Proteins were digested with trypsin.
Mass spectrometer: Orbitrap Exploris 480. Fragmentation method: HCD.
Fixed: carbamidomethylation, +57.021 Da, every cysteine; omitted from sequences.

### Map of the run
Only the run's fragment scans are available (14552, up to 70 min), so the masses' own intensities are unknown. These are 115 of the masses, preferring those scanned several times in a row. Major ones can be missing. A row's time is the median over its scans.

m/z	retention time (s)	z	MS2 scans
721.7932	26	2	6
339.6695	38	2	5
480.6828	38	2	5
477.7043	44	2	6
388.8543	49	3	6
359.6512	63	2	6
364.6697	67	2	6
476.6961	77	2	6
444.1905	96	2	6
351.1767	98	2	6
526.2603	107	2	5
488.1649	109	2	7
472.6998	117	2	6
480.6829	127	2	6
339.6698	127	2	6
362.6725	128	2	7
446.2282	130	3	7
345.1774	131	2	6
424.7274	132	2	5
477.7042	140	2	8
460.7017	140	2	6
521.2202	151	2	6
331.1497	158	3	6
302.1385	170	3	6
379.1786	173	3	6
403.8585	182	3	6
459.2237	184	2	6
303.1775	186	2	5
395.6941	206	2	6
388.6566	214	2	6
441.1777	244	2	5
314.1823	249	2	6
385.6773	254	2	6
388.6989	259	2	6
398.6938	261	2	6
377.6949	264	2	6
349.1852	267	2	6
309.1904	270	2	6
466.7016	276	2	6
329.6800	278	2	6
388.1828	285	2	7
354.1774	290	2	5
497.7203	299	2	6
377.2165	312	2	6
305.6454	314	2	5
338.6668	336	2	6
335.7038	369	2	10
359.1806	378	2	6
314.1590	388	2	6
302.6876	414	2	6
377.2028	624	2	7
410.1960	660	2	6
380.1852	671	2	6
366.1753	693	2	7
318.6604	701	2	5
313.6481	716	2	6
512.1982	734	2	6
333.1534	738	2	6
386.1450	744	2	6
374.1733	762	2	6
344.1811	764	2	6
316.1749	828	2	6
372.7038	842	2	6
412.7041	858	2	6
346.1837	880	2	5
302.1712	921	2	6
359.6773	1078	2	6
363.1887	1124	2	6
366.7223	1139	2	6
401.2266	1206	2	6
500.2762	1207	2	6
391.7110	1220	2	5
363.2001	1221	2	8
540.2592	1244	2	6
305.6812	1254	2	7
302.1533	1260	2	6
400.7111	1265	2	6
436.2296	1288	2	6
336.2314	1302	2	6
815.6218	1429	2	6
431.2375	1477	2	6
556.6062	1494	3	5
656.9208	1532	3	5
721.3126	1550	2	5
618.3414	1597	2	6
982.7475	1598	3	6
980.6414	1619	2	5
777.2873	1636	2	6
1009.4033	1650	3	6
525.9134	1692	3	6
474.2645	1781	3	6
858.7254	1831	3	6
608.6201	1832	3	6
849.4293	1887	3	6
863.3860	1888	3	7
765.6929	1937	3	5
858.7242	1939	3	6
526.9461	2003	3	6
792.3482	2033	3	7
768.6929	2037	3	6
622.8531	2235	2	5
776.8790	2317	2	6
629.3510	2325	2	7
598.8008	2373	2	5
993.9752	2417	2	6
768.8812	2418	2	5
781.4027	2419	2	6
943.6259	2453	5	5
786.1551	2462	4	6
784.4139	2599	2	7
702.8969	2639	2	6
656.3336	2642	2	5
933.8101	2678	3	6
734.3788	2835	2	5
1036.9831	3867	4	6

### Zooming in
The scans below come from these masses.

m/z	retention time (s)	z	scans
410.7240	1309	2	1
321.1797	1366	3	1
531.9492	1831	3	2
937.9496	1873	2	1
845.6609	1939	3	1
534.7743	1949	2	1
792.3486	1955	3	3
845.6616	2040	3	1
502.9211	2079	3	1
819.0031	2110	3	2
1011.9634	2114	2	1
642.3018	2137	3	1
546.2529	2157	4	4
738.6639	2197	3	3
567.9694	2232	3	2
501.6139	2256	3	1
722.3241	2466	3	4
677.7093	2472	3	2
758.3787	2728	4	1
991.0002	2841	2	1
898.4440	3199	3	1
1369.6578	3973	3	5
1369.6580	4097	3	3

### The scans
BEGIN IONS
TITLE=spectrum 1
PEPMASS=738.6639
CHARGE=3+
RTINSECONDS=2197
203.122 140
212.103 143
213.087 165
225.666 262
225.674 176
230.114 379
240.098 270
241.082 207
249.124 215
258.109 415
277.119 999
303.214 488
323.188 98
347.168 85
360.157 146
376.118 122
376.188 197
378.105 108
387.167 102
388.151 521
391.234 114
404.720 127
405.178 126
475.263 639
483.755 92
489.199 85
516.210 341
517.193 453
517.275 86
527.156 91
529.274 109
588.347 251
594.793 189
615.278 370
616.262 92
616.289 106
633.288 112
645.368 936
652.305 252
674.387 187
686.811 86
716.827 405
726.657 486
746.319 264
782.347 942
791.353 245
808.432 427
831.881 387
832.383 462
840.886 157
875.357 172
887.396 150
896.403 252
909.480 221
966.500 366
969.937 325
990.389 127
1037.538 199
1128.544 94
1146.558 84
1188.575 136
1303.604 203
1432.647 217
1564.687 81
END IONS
Assignment: no confident match

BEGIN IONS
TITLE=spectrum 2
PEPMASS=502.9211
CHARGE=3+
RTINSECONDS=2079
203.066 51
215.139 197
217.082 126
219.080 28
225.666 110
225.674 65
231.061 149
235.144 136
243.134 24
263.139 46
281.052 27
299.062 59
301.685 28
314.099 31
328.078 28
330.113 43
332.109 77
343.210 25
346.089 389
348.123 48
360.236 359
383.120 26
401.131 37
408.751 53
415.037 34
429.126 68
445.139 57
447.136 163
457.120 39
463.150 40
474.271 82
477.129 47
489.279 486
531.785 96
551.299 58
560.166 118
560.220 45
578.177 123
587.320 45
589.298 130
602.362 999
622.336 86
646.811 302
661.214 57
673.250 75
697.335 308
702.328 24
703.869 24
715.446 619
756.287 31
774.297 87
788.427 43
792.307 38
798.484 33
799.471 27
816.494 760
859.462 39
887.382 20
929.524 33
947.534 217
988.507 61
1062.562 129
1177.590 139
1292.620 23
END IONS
Assignment: LTDDDMTIIEGKR
Estimated confidence: 99%
Matched peaks:
203.066: internal-DD-CO
215.139: b(2)
217.082: internal-TD
231.061: internal-DD
243.134: internal-IE
301.685: y(5)²⁺
314.099: internal-TDD-H2O
330.113: internal-DMT-H2O
332.109: internal-TDD
343.210: y(3)-NH3
346.089: internal-DDD
348.123: internal-DMT
360.236: y(3)
408.751: y(7)²⁺
447.136: internal-TDDD
463.150: internal-DDMT
474.271: y(8)²⁺
477.129: internal-DDDM
489.279: y(4)
531.785: y(9)²⁺
560.220: b(5)
589.298: y(10)²⁺
602.362: y(5)
646.811: y(11)²⁺
673.250: b(6)-H2O
697.335: y(12)²⁺
715.446: y(6)
774.297: b(7)-H2O
792.307: b(7)
798.484: y(7)-H2O
799.471: y(7)-NH3
816.494: y(7)
887.382: b(8)-H2O
929.524: y(8)-H2O
947.534: y(8)
1062.562: y(9)
1177.590: y(10)
1292.620: y(11)

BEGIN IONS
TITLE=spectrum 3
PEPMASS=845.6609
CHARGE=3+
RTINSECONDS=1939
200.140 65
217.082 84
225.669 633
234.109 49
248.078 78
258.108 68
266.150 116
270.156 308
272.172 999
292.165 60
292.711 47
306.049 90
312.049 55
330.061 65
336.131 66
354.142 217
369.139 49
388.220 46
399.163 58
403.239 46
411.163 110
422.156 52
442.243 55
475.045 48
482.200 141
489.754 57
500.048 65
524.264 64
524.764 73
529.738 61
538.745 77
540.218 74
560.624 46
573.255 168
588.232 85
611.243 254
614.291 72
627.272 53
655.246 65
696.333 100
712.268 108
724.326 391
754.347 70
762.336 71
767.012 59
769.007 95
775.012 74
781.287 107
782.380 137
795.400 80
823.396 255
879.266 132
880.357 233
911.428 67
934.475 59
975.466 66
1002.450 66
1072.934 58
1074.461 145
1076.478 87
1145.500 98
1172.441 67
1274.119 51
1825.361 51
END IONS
Assignment: TDHGAEIVY[Phospho]KS[Phospho]PVVS[Phospho]GDTS[Phospho]PR
Estimated confidence: 90%
Matched peaks:
217.082: b(2)
258.108: internal-GAE
272.172: y(2)
336.131: b(3)-H2O
354.142: b(3)
411.163: b(4)
442.243: y(4)-H3PO4
482.200: b(5)
538.745: y(10)-H3PO4²⁺
540.218: y(4)
611.243: b(6)
614.291: y(6)-H3PO4
655.246: y(5)
696.333: a(7)
712.268: y(6)
724.326: b(7)
781.287: y(7)-H3PO4
795.400: a(8)
823.396: b(8)
879.266: y(7)
880.357: y(8)-H3PO4
1076.478: y(10)-H3PO4

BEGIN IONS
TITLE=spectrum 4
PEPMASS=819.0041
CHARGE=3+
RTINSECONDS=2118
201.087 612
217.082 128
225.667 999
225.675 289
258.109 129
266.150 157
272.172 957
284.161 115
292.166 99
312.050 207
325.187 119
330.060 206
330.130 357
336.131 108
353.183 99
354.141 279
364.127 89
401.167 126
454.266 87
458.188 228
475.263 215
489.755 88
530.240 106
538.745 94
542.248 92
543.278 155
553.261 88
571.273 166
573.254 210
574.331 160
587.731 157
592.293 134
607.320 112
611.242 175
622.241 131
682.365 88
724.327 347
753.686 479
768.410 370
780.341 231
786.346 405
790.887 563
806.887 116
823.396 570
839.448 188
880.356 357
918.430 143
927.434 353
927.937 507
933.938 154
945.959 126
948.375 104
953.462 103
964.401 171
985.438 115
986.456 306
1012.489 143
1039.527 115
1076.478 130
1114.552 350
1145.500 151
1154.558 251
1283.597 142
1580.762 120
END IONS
Relative to scan 3, this peptide measures about 79.97 Da lighter. Shared peaks include that scan's b(2), b(3), b(6), b(7), b(8) and y(2).
Assignment: TDHGAEIVYKS[Phospho]PVVS[Phospho]GDTS[Phospho]PR
Estimated confidence: 80%
Alternatives: TDHGAEIVYKS[Phospho]PVVSGDT[Phospho]S[Phospho]PR (10%); TDHGAEIVYKS[Phospho]PVVS[Phospho]GDT[Phospho]SPR (5%)
The fragments leave the site open.
Matched peaks (first sequence):
217.082: b(2)
258.109: internal-GAE
272.172: y(2)
336.131: b(3)-H2O
354.141: b(3)
364.127: internal-S[Phospho]PV
538.745: y(10)-H3PO4²⁺
587.731: y(10)²⁺
592.293: b(11)-H3PO4²⁺
611.242: b(6)
622.241: y(11)-H3PO4²⁺
724.327: b(7)
786.346: prec-H3PO4³⁺
823.396: b(8)
880.356: y(8)-H3PO4
986.456: b(9)
1076.478: y(10)-H3PO4
1114.552: b(10)

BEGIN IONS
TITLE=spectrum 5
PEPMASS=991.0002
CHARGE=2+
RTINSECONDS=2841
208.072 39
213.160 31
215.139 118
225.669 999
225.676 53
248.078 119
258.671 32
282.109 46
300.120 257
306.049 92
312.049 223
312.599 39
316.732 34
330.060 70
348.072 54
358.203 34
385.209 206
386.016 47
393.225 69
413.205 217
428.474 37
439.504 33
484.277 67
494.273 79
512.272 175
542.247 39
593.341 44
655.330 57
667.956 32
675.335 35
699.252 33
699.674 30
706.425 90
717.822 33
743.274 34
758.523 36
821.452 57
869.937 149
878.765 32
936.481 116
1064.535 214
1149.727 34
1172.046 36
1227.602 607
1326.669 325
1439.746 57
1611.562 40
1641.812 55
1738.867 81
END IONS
Assignment: EIPSDIVYQDDLVTAFR
Estimated confidence: 99%
Matched peaks:
215.139: a(2)
282.109: internal-PSD-H2O
300.120: internal-PSD
393.225: y(3)
413.205: internal-IPSD
494.273: y(4)
512.272: internal-PSDIV
542.247: b(5)
593.341: y(5)
655.330: b(6)
675.335: internal-PSDIVY
706.425: y(6)
821.452: y(7)
869.937: y(15)²⁺
936.481: y(8)
1064.535: y(9)
1227.602: y(10)
1326.669: y(11)
1439.746: y(12)
1641.812: y(14)
1738.867: y(15)

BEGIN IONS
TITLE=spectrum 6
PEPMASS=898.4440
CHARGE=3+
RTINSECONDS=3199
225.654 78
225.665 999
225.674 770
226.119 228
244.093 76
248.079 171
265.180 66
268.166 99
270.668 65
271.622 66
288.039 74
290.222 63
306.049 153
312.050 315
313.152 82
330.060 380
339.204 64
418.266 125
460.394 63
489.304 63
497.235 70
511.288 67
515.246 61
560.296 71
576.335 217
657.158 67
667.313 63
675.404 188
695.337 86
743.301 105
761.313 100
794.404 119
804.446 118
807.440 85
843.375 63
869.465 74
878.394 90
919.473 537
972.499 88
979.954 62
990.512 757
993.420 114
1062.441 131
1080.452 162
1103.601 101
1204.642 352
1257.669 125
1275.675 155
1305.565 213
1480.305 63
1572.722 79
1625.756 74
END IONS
Assignment: SSTGSIDMVDSPQLATLADEVSASLAK
Estimated confidence: 99%
Matched peaks:
226.119: internal-PQ
313.152: internal-SPQ
339.204: internal-PQL
418.266: y(4)
489.304: y(5)
511.288: internal-PQLAT
515.246: b(6)-H2O
576.335: y(6)
675.404: y(7)
761.313: b(8)-H2O
804.446: y(8)
807.440: y(16)²⁺
878.394: b(9)
919.473: y(9)
972.499: y(10)-H2O
990.512: y(10)
993.420: b(10)
1062.441: b(11)-H2O
1080.452: b(11)
1103.601: y(11)
1204.642: y(12)
1257.669: y(13)-H2O
1275.675: y(13)
1305.565: b(13)
1572.722: b(16)-H2O

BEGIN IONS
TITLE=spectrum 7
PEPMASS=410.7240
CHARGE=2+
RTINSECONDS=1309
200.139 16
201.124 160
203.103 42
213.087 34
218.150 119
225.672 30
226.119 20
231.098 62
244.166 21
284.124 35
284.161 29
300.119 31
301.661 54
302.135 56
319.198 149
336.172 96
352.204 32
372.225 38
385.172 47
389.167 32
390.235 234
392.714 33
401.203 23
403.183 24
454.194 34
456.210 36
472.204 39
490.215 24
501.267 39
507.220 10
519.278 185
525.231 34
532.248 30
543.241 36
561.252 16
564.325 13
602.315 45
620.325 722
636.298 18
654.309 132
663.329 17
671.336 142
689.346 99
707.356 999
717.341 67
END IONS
Assignment: LSTEATAK
Estimated confidence: 99%
Matched peaks:
200.139: y(2)-H2O
201.124: b(2)
203.103: internal-TE-CO
213.087: internal-TE-H2O
218.150: y(2)
231.098: internal-TE
284.124: internal-TEA-H2O
284.161: b(3)-H2O
301.661: y(6)-H2O²⁺
302.135: internal-TEA
319.198: y(3)
372.225: y(4)-H2O
389.167: internal-STEA
390.235: y(4)
403.183: internal-TEAT
501.267: y(5)-H2O
519.278: y(5)
602.315: y(6)-H2O
620.325: y(6)
689.346: y(7)-H2O
707.356: y(7)

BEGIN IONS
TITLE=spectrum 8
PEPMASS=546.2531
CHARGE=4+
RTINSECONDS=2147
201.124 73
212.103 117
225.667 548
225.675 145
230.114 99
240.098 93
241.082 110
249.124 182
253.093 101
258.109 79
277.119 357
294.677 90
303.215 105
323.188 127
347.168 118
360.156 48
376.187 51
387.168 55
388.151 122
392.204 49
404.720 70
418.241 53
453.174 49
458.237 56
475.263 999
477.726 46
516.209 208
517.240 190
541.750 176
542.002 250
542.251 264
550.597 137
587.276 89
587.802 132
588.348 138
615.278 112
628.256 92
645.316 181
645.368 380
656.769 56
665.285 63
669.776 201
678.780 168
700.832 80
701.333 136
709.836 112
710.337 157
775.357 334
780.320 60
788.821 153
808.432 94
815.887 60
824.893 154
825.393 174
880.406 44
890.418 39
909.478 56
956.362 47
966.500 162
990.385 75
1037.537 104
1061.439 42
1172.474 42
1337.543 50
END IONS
Assignment: QEFEVMEDHAGTYGLGDRK
Estimated confidence: 99%
Matched peaks:
230.114: a(2)
240.098: b(2)-H2O
241.082: b(2)-NH3
249.124: internal-EF-CO
253.093: internal-DH
258.109: b(2)
277.119: internal-EF
294.677: y(5)²⁺
303.215: y(2)
323.188: y(6)²⁺
360.156: internal-EVM
376.187: internal-FEV
387.168: b(3)-H2O
388.151: b(3)-NH3
392.204: y(11)³⁺
404.720: y(7)²⁺
418.241: y(3)
453.174: internal-EDHA
458.237: y(4)-NH3
475.263: y(4)
516.209: b(4)-H2O
517.240: y(14)³⁺
541.750: prec-H2O⁴⁺
542.002: prec-NH3⁴⁺
542.251: prec-NH3⁴⁺ M+1
587.802: y(11)²⁺
588.348: y(5)
615.278: b(5)-H2O
628.256: b(11)-H2O²⁺
645.316: y(12)²⁺
645.368: y(6)
678.780: b(12)-H2O²⁺
700.832: y(13)-H2O²⁺
701.333: y(13)-H2O²⁺ M+1
709.836: y(13)²⁺
710.337: y(13)²⁺ M+1
775.357: y(14)²⁺
788.821: b(14)-H2O²⁺
808.432: y(7)
815.887: y(15)-H2O²⁺
824.893: y(15)²⁺
825.393: y(15)²⁺ M+1
880.406: y(16)-H2O²⁺
909.478: y(8)
966.500: y(9)
990.385: b(8)-H2O
1037.537: y(10)

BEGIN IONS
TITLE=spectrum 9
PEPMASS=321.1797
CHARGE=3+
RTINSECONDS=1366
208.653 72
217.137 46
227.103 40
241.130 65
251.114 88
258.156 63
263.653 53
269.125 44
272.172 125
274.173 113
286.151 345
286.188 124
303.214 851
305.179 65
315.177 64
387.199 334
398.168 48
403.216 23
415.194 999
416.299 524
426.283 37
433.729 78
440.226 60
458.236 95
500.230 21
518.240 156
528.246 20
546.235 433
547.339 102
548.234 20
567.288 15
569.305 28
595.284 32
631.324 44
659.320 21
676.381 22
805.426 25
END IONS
Assignment: REEMIKR
Estimated confidence: 99%
Matched peaks:
208.653: y(3)²⁺
258.156: a(2)
269.125: b(2)-NH3
274.173: y(4)²⁺
286.151: b(2)
286.188: y(2)-NH3
303.214: y(2)
315.177: prec-H2O³⁺
387.199: a(3)
398.168: b(3)-NH3
403.216: y(6)²⁺
415.194: b(3)
416.299: y(3)
518.240: a(4)
546.235: b(4)
547.339: y(4)
631.324: a(5)
659.320: b(5)
676.381: y(5)
805.426: y(6)

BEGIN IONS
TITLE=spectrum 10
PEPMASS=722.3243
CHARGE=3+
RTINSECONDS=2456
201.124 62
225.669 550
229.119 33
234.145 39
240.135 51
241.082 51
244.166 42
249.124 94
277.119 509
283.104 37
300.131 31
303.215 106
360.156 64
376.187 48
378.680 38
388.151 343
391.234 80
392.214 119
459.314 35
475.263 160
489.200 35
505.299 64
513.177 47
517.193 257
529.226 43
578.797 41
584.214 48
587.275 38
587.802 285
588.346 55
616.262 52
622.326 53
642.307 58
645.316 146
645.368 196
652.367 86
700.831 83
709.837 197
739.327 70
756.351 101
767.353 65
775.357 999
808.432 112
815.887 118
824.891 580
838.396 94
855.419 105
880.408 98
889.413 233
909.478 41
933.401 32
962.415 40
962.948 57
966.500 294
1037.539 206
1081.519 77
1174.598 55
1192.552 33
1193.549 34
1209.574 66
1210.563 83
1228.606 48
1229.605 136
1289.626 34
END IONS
Compared with scan 8, the neutral mass is about 17.03 Da lighter. Shared peaks include scan 8's y(8), y(9), y(10), y(11)²⁺, y(12)²⁺, y(13)²⁺, y(14)²⁺ and y(15)²⁺. Moved by the same mass: scan 8's b(2) to 241.082.
Assignment: [Gln->pyro-Glu]-QEFEVMEDHAGTYGLGDRK
Estimated confidence: 99%
Matched peaks:
201.124: internal-EV-CO
229.119: internal-EV
241.082: b(2)
249.124: internal-EF-CO
277.119: internal-EF
303.215: y(2)
360.156: a(3)
376.187: internal-FEV
388.151: b(3)
475.263: y(4)
489.200: a(4)
513.177: internal-MEDH
517.193: b(4)
578.797: y(11)-H2O²⁺
587.802: y(11)²⁺
588.346: y(5)
616.262: b(5)
645.316: y(12)²⁺
645.368: y(6)
700.831: y(13)-H2O²⁺
709.837: y(13)²⁺
775.357: y(14)²⁺
808.432: y(7)
815.887: y(15)-H2O²⁺
824.891: y(15)²⁺
880.408: y(16)-H2O²⁺
889.413: y(16)²⁺
909.478: y(8)
962.948: y(17)²⁺
966.500: y(9)
1037.539: y(10)
1174.598: y(11)
1289.626: y(12)
Looks chimeric with: LGEDNINVVEGNEQFISASK (3+), giving y(2) 234.145, y(4) 392.214, y(5) 505.299, b(5) 529.226, b(6) 642.307, y(6) 652.367, b(7) 756.351, b(8) 855.419, y(11) 1209.574

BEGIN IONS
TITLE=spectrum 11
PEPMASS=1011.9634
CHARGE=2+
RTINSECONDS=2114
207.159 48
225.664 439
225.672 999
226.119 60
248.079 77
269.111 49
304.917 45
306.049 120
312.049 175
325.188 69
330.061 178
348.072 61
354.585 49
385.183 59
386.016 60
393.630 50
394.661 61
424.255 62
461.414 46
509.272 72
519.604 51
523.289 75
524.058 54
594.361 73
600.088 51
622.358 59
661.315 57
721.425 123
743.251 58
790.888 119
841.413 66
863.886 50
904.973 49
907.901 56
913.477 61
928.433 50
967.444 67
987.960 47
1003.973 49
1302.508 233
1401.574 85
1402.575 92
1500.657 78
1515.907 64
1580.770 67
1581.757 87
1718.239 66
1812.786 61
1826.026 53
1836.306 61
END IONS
Assignment: LPSPQVVGAESEEEDASHAA
Estimated confidence: 90%
Matched peaks:
385.183: y(4)
523.289: b(5)
594.361: a(6)
622.358: b(6)
721.425: b(7)
967.444: b(19)²⁺
1302.508: y(13)
1401.574: y(14)
1402.575: y(14) M+1
1500.657: y(15)
1812.786: y(18)

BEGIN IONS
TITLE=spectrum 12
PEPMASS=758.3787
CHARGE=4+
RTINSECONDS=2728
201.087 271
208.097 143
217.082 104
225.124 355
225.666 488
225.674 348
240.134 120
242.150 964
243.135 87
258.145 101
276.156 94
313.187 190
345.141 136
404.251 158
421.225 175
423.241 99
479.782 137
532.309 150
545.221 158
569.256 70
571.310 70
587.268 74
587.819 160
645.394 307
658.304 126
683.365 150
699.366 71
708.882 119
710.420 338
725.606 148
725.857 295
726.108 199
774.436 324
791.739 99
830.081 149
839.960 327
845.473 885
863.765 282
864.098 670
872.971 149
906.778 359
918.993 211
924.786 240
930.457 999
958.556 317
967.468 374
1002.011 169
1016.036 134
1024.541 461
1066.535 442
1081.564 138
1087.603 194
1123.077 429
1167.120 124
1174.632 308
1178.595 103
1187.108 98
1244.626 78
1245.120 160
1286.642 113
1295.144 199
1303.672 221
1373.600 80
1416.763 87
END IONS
Assignment: LQAETDQLEEEKAELESEIAELQKEK
Estimated confidence: 99%
Matched peaks:
201.087: internal-AE
217.082: internal-TD
225.124: b(2)-NH3
242.150: b(2)
243.135: internal-LE
258.145: y(2)-H2O
276.156: y(2)
313.187: b(3)
345.141: internal-TDQ
404.251: y(3)
423.241: y(7)²⁺
479.782: y(8)²⁺
532.309: y(4)
587.819: y(10)²⁺
645.394: y(5)
658.304: b(6)
708.882: y(12)²⁺
774.436: y(6)
791.739: y(20)³⁺
830.081: y(21)³⁺
845.473: y(7)
863.765: y(22)³⁺
864.098: y(22)³⁺ M+1
872.971: y(15)²⁺
906.778: y(23)³⁺
930.457: y(24)³⁺
958.556: y(8)
1002.011: y(17)²⁺
1066.535: y(18)²⁺
1087.603: y(9)
1123.077: y(19)²⁺
1174.632: y(10)
1178.595: y(20)-NH3²⁺
1187.108: y(20)²⁺
1244.626: y(21)²⁺
1245.120: y(21)²⁺ M+1
1286.642: y(11)-NH3
1295.144: y(22)²⁺
1303.672: y(11)
1416.763: y(12)

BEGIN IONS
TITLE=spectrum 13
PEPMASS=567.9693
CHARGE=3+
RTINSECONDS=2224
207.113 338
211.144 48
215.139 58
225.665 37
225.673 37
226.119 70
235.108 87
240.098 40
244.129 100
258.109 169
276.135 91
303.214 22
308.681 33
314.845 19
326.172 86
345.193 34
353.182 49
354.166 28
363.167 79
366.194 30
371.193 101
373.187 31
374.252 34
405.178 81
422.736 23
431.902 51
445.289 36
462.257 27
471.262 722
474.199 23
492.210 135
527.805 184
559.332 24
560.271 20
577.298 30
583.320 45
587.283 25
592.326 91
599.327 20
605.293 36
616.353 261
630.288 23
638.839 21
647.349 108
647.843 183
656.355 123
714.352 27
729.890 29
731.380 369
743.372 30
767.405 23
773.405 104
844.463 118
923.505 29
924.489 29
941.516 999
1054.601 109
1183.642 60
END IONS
Assignment: GVSFQELPIDGNAAKR
Estimated confidence: 99%
Matched peaks:
207.113: internal-SF-CO
211.144: internal-LP
226.119: b(3)-H2O
235.108: internal-SF
240.098: internal-QE-H2O
244.129: b(3)
258.109: internal-QE
276.135: internal-FQ
303.214: y(2)
308.681: y(6)²⁺
326.172: internal-PID
353.182: internal-QEL-H2O
363.167: internal-SFQ
366.194: y(7)²⁺
371.193: internal-QEL
373.187: b(4)-H2O
374.252: y(3)
405.178: internal-FQE
422.736: y(8)²⁺
445.289: y(4)
462.257: y(9)-H2O²⁺
471.262: y(9)²⁺
492.210: internal-SFQE
527.805: y(10)²⁺
559.332: y(5)
583.320: y(11)-H2O²⁺
592.326: y(11)²⁺
599.327: y(6)-NH3
616.353: y(6)
630.288: b(6)-H2O
647.349: y(12)-H2O²⁺
647.843: y(12)-NH3²⁺
656.355: y(12)²⁺
714.352: y(7)-NH3
729.890: y(13)²⁺
731.380: y(7)
743.372: b(7)-H2O
773.405: y(14)²⁺
844.463: y(8)
923.505: y(9)-H2O
924.489: y(9)-NH3
941.516: y(9)
1054.601: y(10)
1183.642: y(11)

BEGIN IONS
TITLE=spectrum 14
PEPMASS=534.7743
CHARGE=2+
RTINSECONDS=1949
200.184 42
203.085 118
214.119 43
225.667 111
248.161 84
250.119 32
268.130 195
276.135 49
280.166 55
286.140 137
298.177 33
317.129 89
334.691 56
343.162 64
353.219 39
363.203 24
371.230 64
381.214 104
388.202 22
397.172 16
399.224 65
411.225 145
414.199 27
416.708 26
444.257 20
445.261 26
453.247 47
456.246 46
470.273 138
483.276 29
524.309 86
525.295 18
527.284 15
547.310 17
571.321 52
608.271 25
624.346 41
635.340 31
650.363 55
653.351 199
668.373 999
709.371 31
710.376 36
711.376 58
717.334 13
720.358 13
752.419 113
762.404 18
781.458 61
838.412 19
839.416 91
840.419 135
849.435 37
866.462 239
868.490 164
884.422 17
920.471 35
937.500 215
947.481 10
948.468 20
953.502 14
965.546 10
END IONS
Assignment: MANVEIYTK
Estimated confidence: 99%
Matched peaks:
203.085: b(2)
248.161: y(2)
317.129: b(3)
343.162: internal-NVE
411.225: y(3)
414.199: internal-ANVE
456.246: internal-NVEI
524.309: y(4)
635.340: y(5)-H2O
653.351: y(5)
752.419: y(6)
849.435: y(7)-NH3
866.462: y(7)
920.471: y(8)-NH3
937.500: y(8)

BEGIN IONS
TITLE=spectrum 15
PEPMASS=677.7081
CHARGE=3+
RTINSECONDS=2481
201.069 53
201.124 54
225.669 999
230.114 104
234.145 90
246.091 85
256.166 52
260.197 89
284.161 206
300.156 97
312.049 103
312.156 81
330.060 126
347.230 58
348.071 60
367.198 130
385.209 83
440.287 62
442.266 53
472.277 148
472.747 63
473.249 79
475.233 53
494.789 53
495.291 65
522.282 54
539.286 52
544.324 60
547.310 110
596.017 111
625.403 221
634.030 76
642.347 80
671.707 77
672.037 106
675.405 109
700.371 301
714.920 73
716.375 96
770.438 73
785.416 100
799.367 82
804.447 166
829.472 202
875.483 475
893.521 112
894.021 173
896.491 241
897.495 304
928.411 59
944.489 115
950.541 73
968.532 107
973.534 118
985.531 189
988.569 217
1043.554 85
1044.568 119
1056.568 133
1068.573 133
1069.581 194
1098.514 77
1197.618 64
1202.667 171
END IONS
Assignment: MNKTQLIDVIAEKAELSK
Estimated confidence: 99%
Matched peaks:
234.145: y(2)
246.091: b(2)
347.230: y(3)
442.266: internal-IAEK
472.747: b(8)²⁺
475.233: b(4)
494.789: y(9)²⁺
495.291: y(9)²⁺ M+1
522.282: b(9)²⁺
544.324: y(10)²⁺
547.310: y(5)
596.017: y(16)³⁺
634.030: y(17)³⁺
671.707: prec-H2O³⁺
672.037: prec-NH3³⁺
675.405: y(6)
714.920: y(13)²⁺
716.375: b(6)
770.438: y(14)-NH3²⁺
804.447: y(7)
875.483: y(8)
893.521: y(16)²⁺
894.021: y(16)²⁺ M+1
944.489: b(8)
950.541: y(17)²⁺
988.569: y(9)
1043.554: b(9)
1202.667: y(11)

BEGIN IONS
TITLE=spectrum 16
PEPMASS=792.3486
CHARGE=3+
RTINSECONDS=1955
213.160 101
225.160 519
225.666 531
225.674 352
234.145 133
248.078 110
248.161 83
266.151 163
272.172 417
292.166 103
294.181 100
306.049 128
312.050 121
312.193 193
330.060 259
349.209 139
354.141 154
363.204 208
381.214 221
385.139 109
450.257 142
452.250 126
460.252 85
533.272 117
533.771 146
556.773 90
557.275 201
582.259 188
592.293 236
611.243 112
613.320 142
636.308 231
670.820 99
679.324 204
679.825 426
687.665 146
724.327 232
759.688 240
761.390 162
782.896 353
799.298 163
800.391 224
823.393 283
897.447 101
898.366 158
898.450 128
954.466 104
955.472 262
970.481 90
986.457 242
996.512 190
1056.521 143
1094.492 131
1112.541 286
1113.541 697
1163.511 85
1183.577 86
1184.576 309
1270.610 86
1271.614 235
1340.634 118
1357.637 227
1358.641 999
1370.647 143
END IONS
Compared with scan 3, this peptide measures about 159.94 Da lighter. Shared peaks include that scan's b(3), b(6), b(7), b(8) and y(2).
Assignment: TDHGAEIVYKS[Phospho]PVVS[Phospho]GDTSPR
Estimated confidence: 60%
Alternatives: TDHGAEIVYKS[Phospho]PVVSGDTS[Phospho]PR (35%)
The fragments leave the site open.
Matched peaks (first sequence):
272.172: y(2)
354.141: b(3)
460.252: y(4)
557.275: y(5)-H2O
582.259: y(11)-H3PO4²⁺
592.293: b(11)-H3PO4²⁺
611.243: b(6)
724.327: b(7)
759.688: prec-H3PO4³⁺
799.298: y(7)
800.391: y(8)-H3PO4
823.393: b(8)
898.366: y(8)
986.457: b(9)
996.512: y(10)-H3PO4
1094.492: y(10)
1163.511: y(11)-H3PO4
1183.577: b(11)-H3PO4

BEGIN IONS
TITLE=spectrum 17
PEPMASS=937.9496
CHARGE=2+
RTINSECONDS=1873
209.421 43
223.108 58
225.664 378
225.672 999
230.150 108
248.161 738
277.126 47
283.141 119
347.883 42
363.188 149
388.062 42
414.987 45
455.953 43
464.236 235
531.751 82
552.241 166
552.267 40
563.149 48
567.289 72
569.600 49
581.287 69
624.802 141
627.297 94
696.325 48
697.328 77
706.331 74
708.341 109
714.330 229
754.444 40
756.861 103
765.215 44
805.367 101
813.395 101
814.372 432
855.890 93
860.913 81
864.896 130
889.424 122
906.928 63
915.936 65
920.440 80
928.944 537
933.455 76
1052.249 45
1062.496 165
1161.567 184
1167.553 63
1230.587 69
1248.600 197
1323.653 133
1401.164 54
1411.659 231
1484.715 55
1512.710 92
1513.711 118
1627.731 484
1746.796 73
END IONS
Assignment: PGQGPDRPQEVSYTDTK
Estimated confidence: 99%
Matched peaks:
230.150: y(2)-H2O
248.161: y(2)
283.141: b(3)
363.188: y(3)
464.236: y(4)
531.751: b(10)²⁺
552.241: b(6)
581.287: b(11)²⁺
624.802: b(12)²⁺
627.297: y(5)
696.325: y(6)-H2O
697.328: b(13)-H2O²⁺
706.331: b(13)²⁺
708.341: b(7)
714.330: y(6)
756.861: b(14)²⁺
805.367: b(15)-H2O²⁺
813.395: y(7)
814.372: b(15)²⁺
855.890: b(16)-H2O²⁺
860.913: y(15)²⁺
864.896: b(16)²⁺
889.424: y(16)²⁺
928.944: prec-H2O²⁺
933.455: b(9)
1062.496: b(10)
1161.567: b(11)
1167.553: y(10)
1230.587: b(12)-H2O
1248.600: b(12)
1323.653: y(11)
1411.659: b(13)
1484.715: a(14)
1512.710: b(14)
1513.711: b(14) M+1
1627.731: b(15)

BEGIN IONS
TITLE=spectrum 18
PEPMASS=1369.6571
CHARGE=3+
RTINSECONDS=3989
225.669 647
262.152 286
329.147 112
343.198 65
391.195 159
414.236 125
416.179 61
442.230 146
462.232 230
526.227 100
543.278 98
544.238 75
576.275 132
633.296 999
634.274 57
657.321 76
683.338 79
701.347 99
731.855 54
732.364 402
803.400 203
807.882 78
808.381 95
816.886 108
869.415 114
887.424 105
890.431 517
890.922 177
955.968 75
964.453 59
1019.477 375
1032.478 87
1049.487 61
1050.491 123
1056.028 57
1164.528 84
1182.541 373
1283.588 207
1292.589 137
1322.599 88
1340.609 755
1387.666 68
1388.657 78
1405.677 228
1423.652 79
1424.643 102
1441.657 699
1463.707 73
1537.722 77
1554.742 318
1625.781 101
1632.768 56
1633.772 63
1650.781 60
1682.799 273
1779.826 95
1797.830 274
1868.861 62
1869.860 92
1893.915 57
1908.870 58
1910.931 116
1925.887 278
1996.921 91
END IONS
Assignment: unknown

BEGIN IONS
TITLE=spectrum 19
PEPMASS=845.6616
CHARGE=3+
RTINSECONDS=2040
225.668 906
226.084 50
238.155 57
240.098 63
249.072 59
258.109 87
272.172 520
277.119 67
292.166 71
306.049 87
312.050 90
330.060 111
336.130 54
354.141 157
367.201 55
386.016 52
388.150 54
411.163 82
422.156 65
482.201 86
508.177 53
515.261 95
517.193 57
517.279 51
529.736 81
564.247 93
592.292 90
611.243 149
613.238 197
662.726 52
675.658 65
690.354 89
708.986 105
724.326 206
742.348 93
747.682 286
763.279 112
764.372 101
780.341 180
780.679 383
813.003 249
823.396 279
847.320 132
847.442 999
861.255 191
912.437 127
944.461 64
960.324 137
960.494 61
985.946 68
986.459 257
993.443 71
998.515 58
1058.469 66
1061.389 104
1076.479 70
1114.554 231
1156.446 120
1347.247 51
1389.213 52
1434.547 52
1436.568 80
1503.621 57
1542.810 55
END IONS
Same precursor as scan 3, but 2 min later. A modification may sit on another residue here, which would move the fragments between the two sites. The peaks in common include scan 3's b(3), b(4), b(5), b(6), b(7), b(8) and y(2).
Assignment: TDHGAEIVYKS[Phospho]PVVS[Phospho]GDT[Phospho]S[Phospho]PR
Estimated confidence: 99%
Matched peaks:
240.098: internal-GAE-H2O
258.109: internal-GAE
272.172: y(2)
336.130: b(3)-H2O
354.141: b(3)
411.163: b(4)
482.201: b(5)
592.292: b(11)-H3PO4²⁺
611.243: b(6)
690.354: b(13)-H3PO4²⁺
724.326: b(7)
813.003: prec-H3PO4³⁺
823.396: b(8)
861.255: y(7)-H3PO4
960.324: y(8)-H3PO4
986.459: b(9)
1114.554: b(10)
1156.446: y(10)-H3PO4

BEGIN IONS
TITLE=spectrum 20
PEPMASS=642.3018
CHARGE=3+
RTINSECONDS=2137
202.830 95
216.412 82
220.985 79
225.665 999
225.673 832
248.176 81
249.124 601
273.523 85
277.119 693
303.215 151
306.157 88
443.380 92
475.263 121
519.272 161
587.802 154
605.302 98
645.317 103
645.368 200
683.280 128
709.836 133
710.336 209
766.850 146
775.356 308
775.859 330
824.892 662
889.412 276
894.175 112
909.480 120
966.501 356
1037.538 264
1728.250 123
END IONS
Against scan 8, the neutral mass is about 257.10 Da lighter. Recurring here: that scan's y(8), y(9), y(10), y(11)²⁺, y(12)²⁺, y(13)²⁺, y(14)²⁺ and y(15)²⁺.
Assignment: FEVMEDHAGTYGLGDRK
Estimated confidence: 99%
Matched peaks:
249.124: a(2)
277.119: b(2)
303.215: y(2)
475.263: y(4)
519.272: y(10)²⁺
587.802: y(11)²⁺
645.317: y(12)²⁺
645.368: y(6)
709.836: y(13)²⁺
710.336: y(13)²⁺ M+1
766.850: y(14)-NH3²⁺
775.356: y(14)²⁺
775.859: y(14)²⁺ M+1
824.892: y(15)²⁺
889.412: y(16)²⁺
909.480: y(8)
966.501: y(9)
1037.538: y(10)

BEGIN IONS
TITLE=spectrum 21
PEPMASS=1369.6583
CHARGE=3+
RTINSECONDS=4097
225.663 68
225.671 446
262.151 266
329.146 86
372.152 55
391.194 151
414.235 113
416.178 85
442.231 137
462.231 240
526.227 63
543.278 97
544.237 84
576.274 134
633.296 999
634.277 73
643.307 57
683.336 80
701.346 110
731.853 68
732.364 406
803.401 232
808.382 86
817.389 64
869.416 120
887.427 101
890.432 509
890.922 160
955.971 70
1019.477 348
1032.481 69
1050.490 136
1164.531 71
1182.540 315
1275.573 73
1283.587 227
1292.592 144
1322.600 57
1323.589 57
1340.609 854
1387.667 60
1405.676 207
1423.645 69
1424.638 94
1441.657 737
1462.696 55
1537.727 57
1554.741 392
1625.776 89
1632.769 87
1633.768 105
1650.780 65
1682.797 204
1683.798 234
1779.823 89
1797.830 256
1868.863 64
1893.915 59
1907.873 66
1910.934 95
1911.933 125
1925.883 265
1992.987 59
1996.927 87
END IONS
Assignment: no confident match

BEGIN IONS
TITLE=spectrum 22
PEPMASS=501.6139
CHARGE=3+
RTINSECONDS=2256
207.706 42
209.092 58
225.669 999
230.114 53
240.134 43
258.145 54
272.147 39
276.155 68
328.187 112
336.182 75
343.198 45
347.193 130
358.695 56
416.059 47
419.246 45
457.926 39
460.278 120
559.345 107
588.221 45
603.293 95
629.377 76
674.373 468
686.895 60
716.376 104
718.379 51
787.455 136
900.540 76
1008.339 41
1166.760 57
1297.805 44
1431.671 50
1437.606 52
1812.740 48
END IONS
Compared with scan 15, the neutral mass is about 528.28 Da lighter. Shared peaks include scan 15's b(6). Shifted by that mass, divided by the ion's charge: that scan's y(8) to 347.193 (y(3) here), y(9) to 460.278 (y(4) here), y(11) to 674.373 (y(6) here), y(16)²⁺ to 629.377 (y(11)²⁺ here).
Assignment: MNKTQLIDVIAEK
Estimated confidence: 99%
Matched peaks:
230.114: internal-TQ
258.145: y(2)-H2O
276.155: y(2)
328.187: internal-IDV
343.198: internal-TQL
347.193: y(3)
358.695: b(6)²⁺
460.278: y(4)
559.345: y(5)
603.293: b(5)
629.377: y(11)²⁺
674.373: y(6)
716.376: b(6)
787.455: y(7)
900.540: y(8)

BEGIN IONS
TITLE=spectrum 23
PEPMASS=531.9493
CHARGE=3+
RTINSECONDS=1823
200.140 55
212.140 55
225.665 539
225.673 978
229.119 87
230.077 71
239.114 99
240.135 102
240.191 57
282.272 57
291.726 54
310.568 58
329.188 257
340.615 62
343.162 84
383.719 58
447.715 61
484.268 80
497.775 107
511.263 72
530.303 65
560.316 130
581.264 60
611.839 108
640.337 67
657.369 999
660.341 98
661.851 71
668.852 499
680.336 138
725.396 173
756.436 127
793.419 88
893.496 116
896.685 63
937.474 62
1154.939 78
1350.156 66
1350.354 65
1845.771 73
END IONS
Assignment: GSLDNITHVPGGGNKK
Estimated confidence: 90%
Matched peaks:
229.119: internal-LD
230.077: internal-DN
239.114: internal-TH
240.135: b(3)-H2O
329.188: y(7)²⁺
343.162: internal-LDN
497.775: y(10)²⁺
511.263: internal-PGGGNK
560.316: y(6)
640.337: y(7)-NH3
657.369: y(7)
660.341: y(13)-NH3²⁺
668.852: y(13)²⁺
725.396: y(14)²⁺
756.436: y(8)
893.496: y(9)
937.474: b(9)

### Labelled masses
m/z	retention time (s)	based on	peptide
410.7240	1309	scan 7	LSTEATAK
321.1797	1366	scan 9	REEMIKR
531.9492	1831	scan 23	GSLDNITHVPGGGNKK
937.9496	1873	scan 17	PGQGPDRPQEVSYTDTK
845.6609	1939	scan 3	TDHGAEIVY[Phospho]KS[Phospho]PVVS[Phospho]GDTS[Phospho]PR
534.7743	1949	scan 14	MANVEIYTK
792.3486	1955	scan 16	TDHGAEIVYKS[Phospho]PVVS[Phospho]GDTSPR (site uncertain)
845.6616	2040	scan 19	TDHGAEIVYKS[Phospho]PVVS[Phospho]GDT[Phospho]S[Phospho]PR
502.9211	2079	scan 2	LTDDDMTIIEGKR
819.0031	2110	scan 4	TDHGAEIVYKS[Phospho]PVVS[Phospho]GDTS[Phospho]PR (site uncertain)
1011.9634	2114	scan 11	LPSPQVVGAESEEEDASHAA
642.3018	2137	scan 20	FEVMEDHAGTYGLGDRK
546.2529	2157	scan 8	QEFEVMEDHAGTYGLGDRK
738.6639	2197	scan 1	no label
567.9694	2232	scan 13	GVSFQELPIDGNAAKR
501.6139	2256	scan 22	MNKTQLIDVIAEK
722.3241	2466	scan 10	[Gln->pyro-Glu]-QEFEVMEDHAGTYGLGDRK
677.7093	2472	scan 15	MNKTQLIDVIAEKAELSK
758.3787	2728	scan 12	LQAETDQLEEEKAELESEIAELQKEK
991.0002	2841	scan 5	EIPSDIVYQDDLVTAFR
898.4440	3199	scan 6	SSTGSIDMVDSPQLATLADEVSASLAK
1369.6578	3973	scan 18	no label
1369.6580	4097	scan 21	no label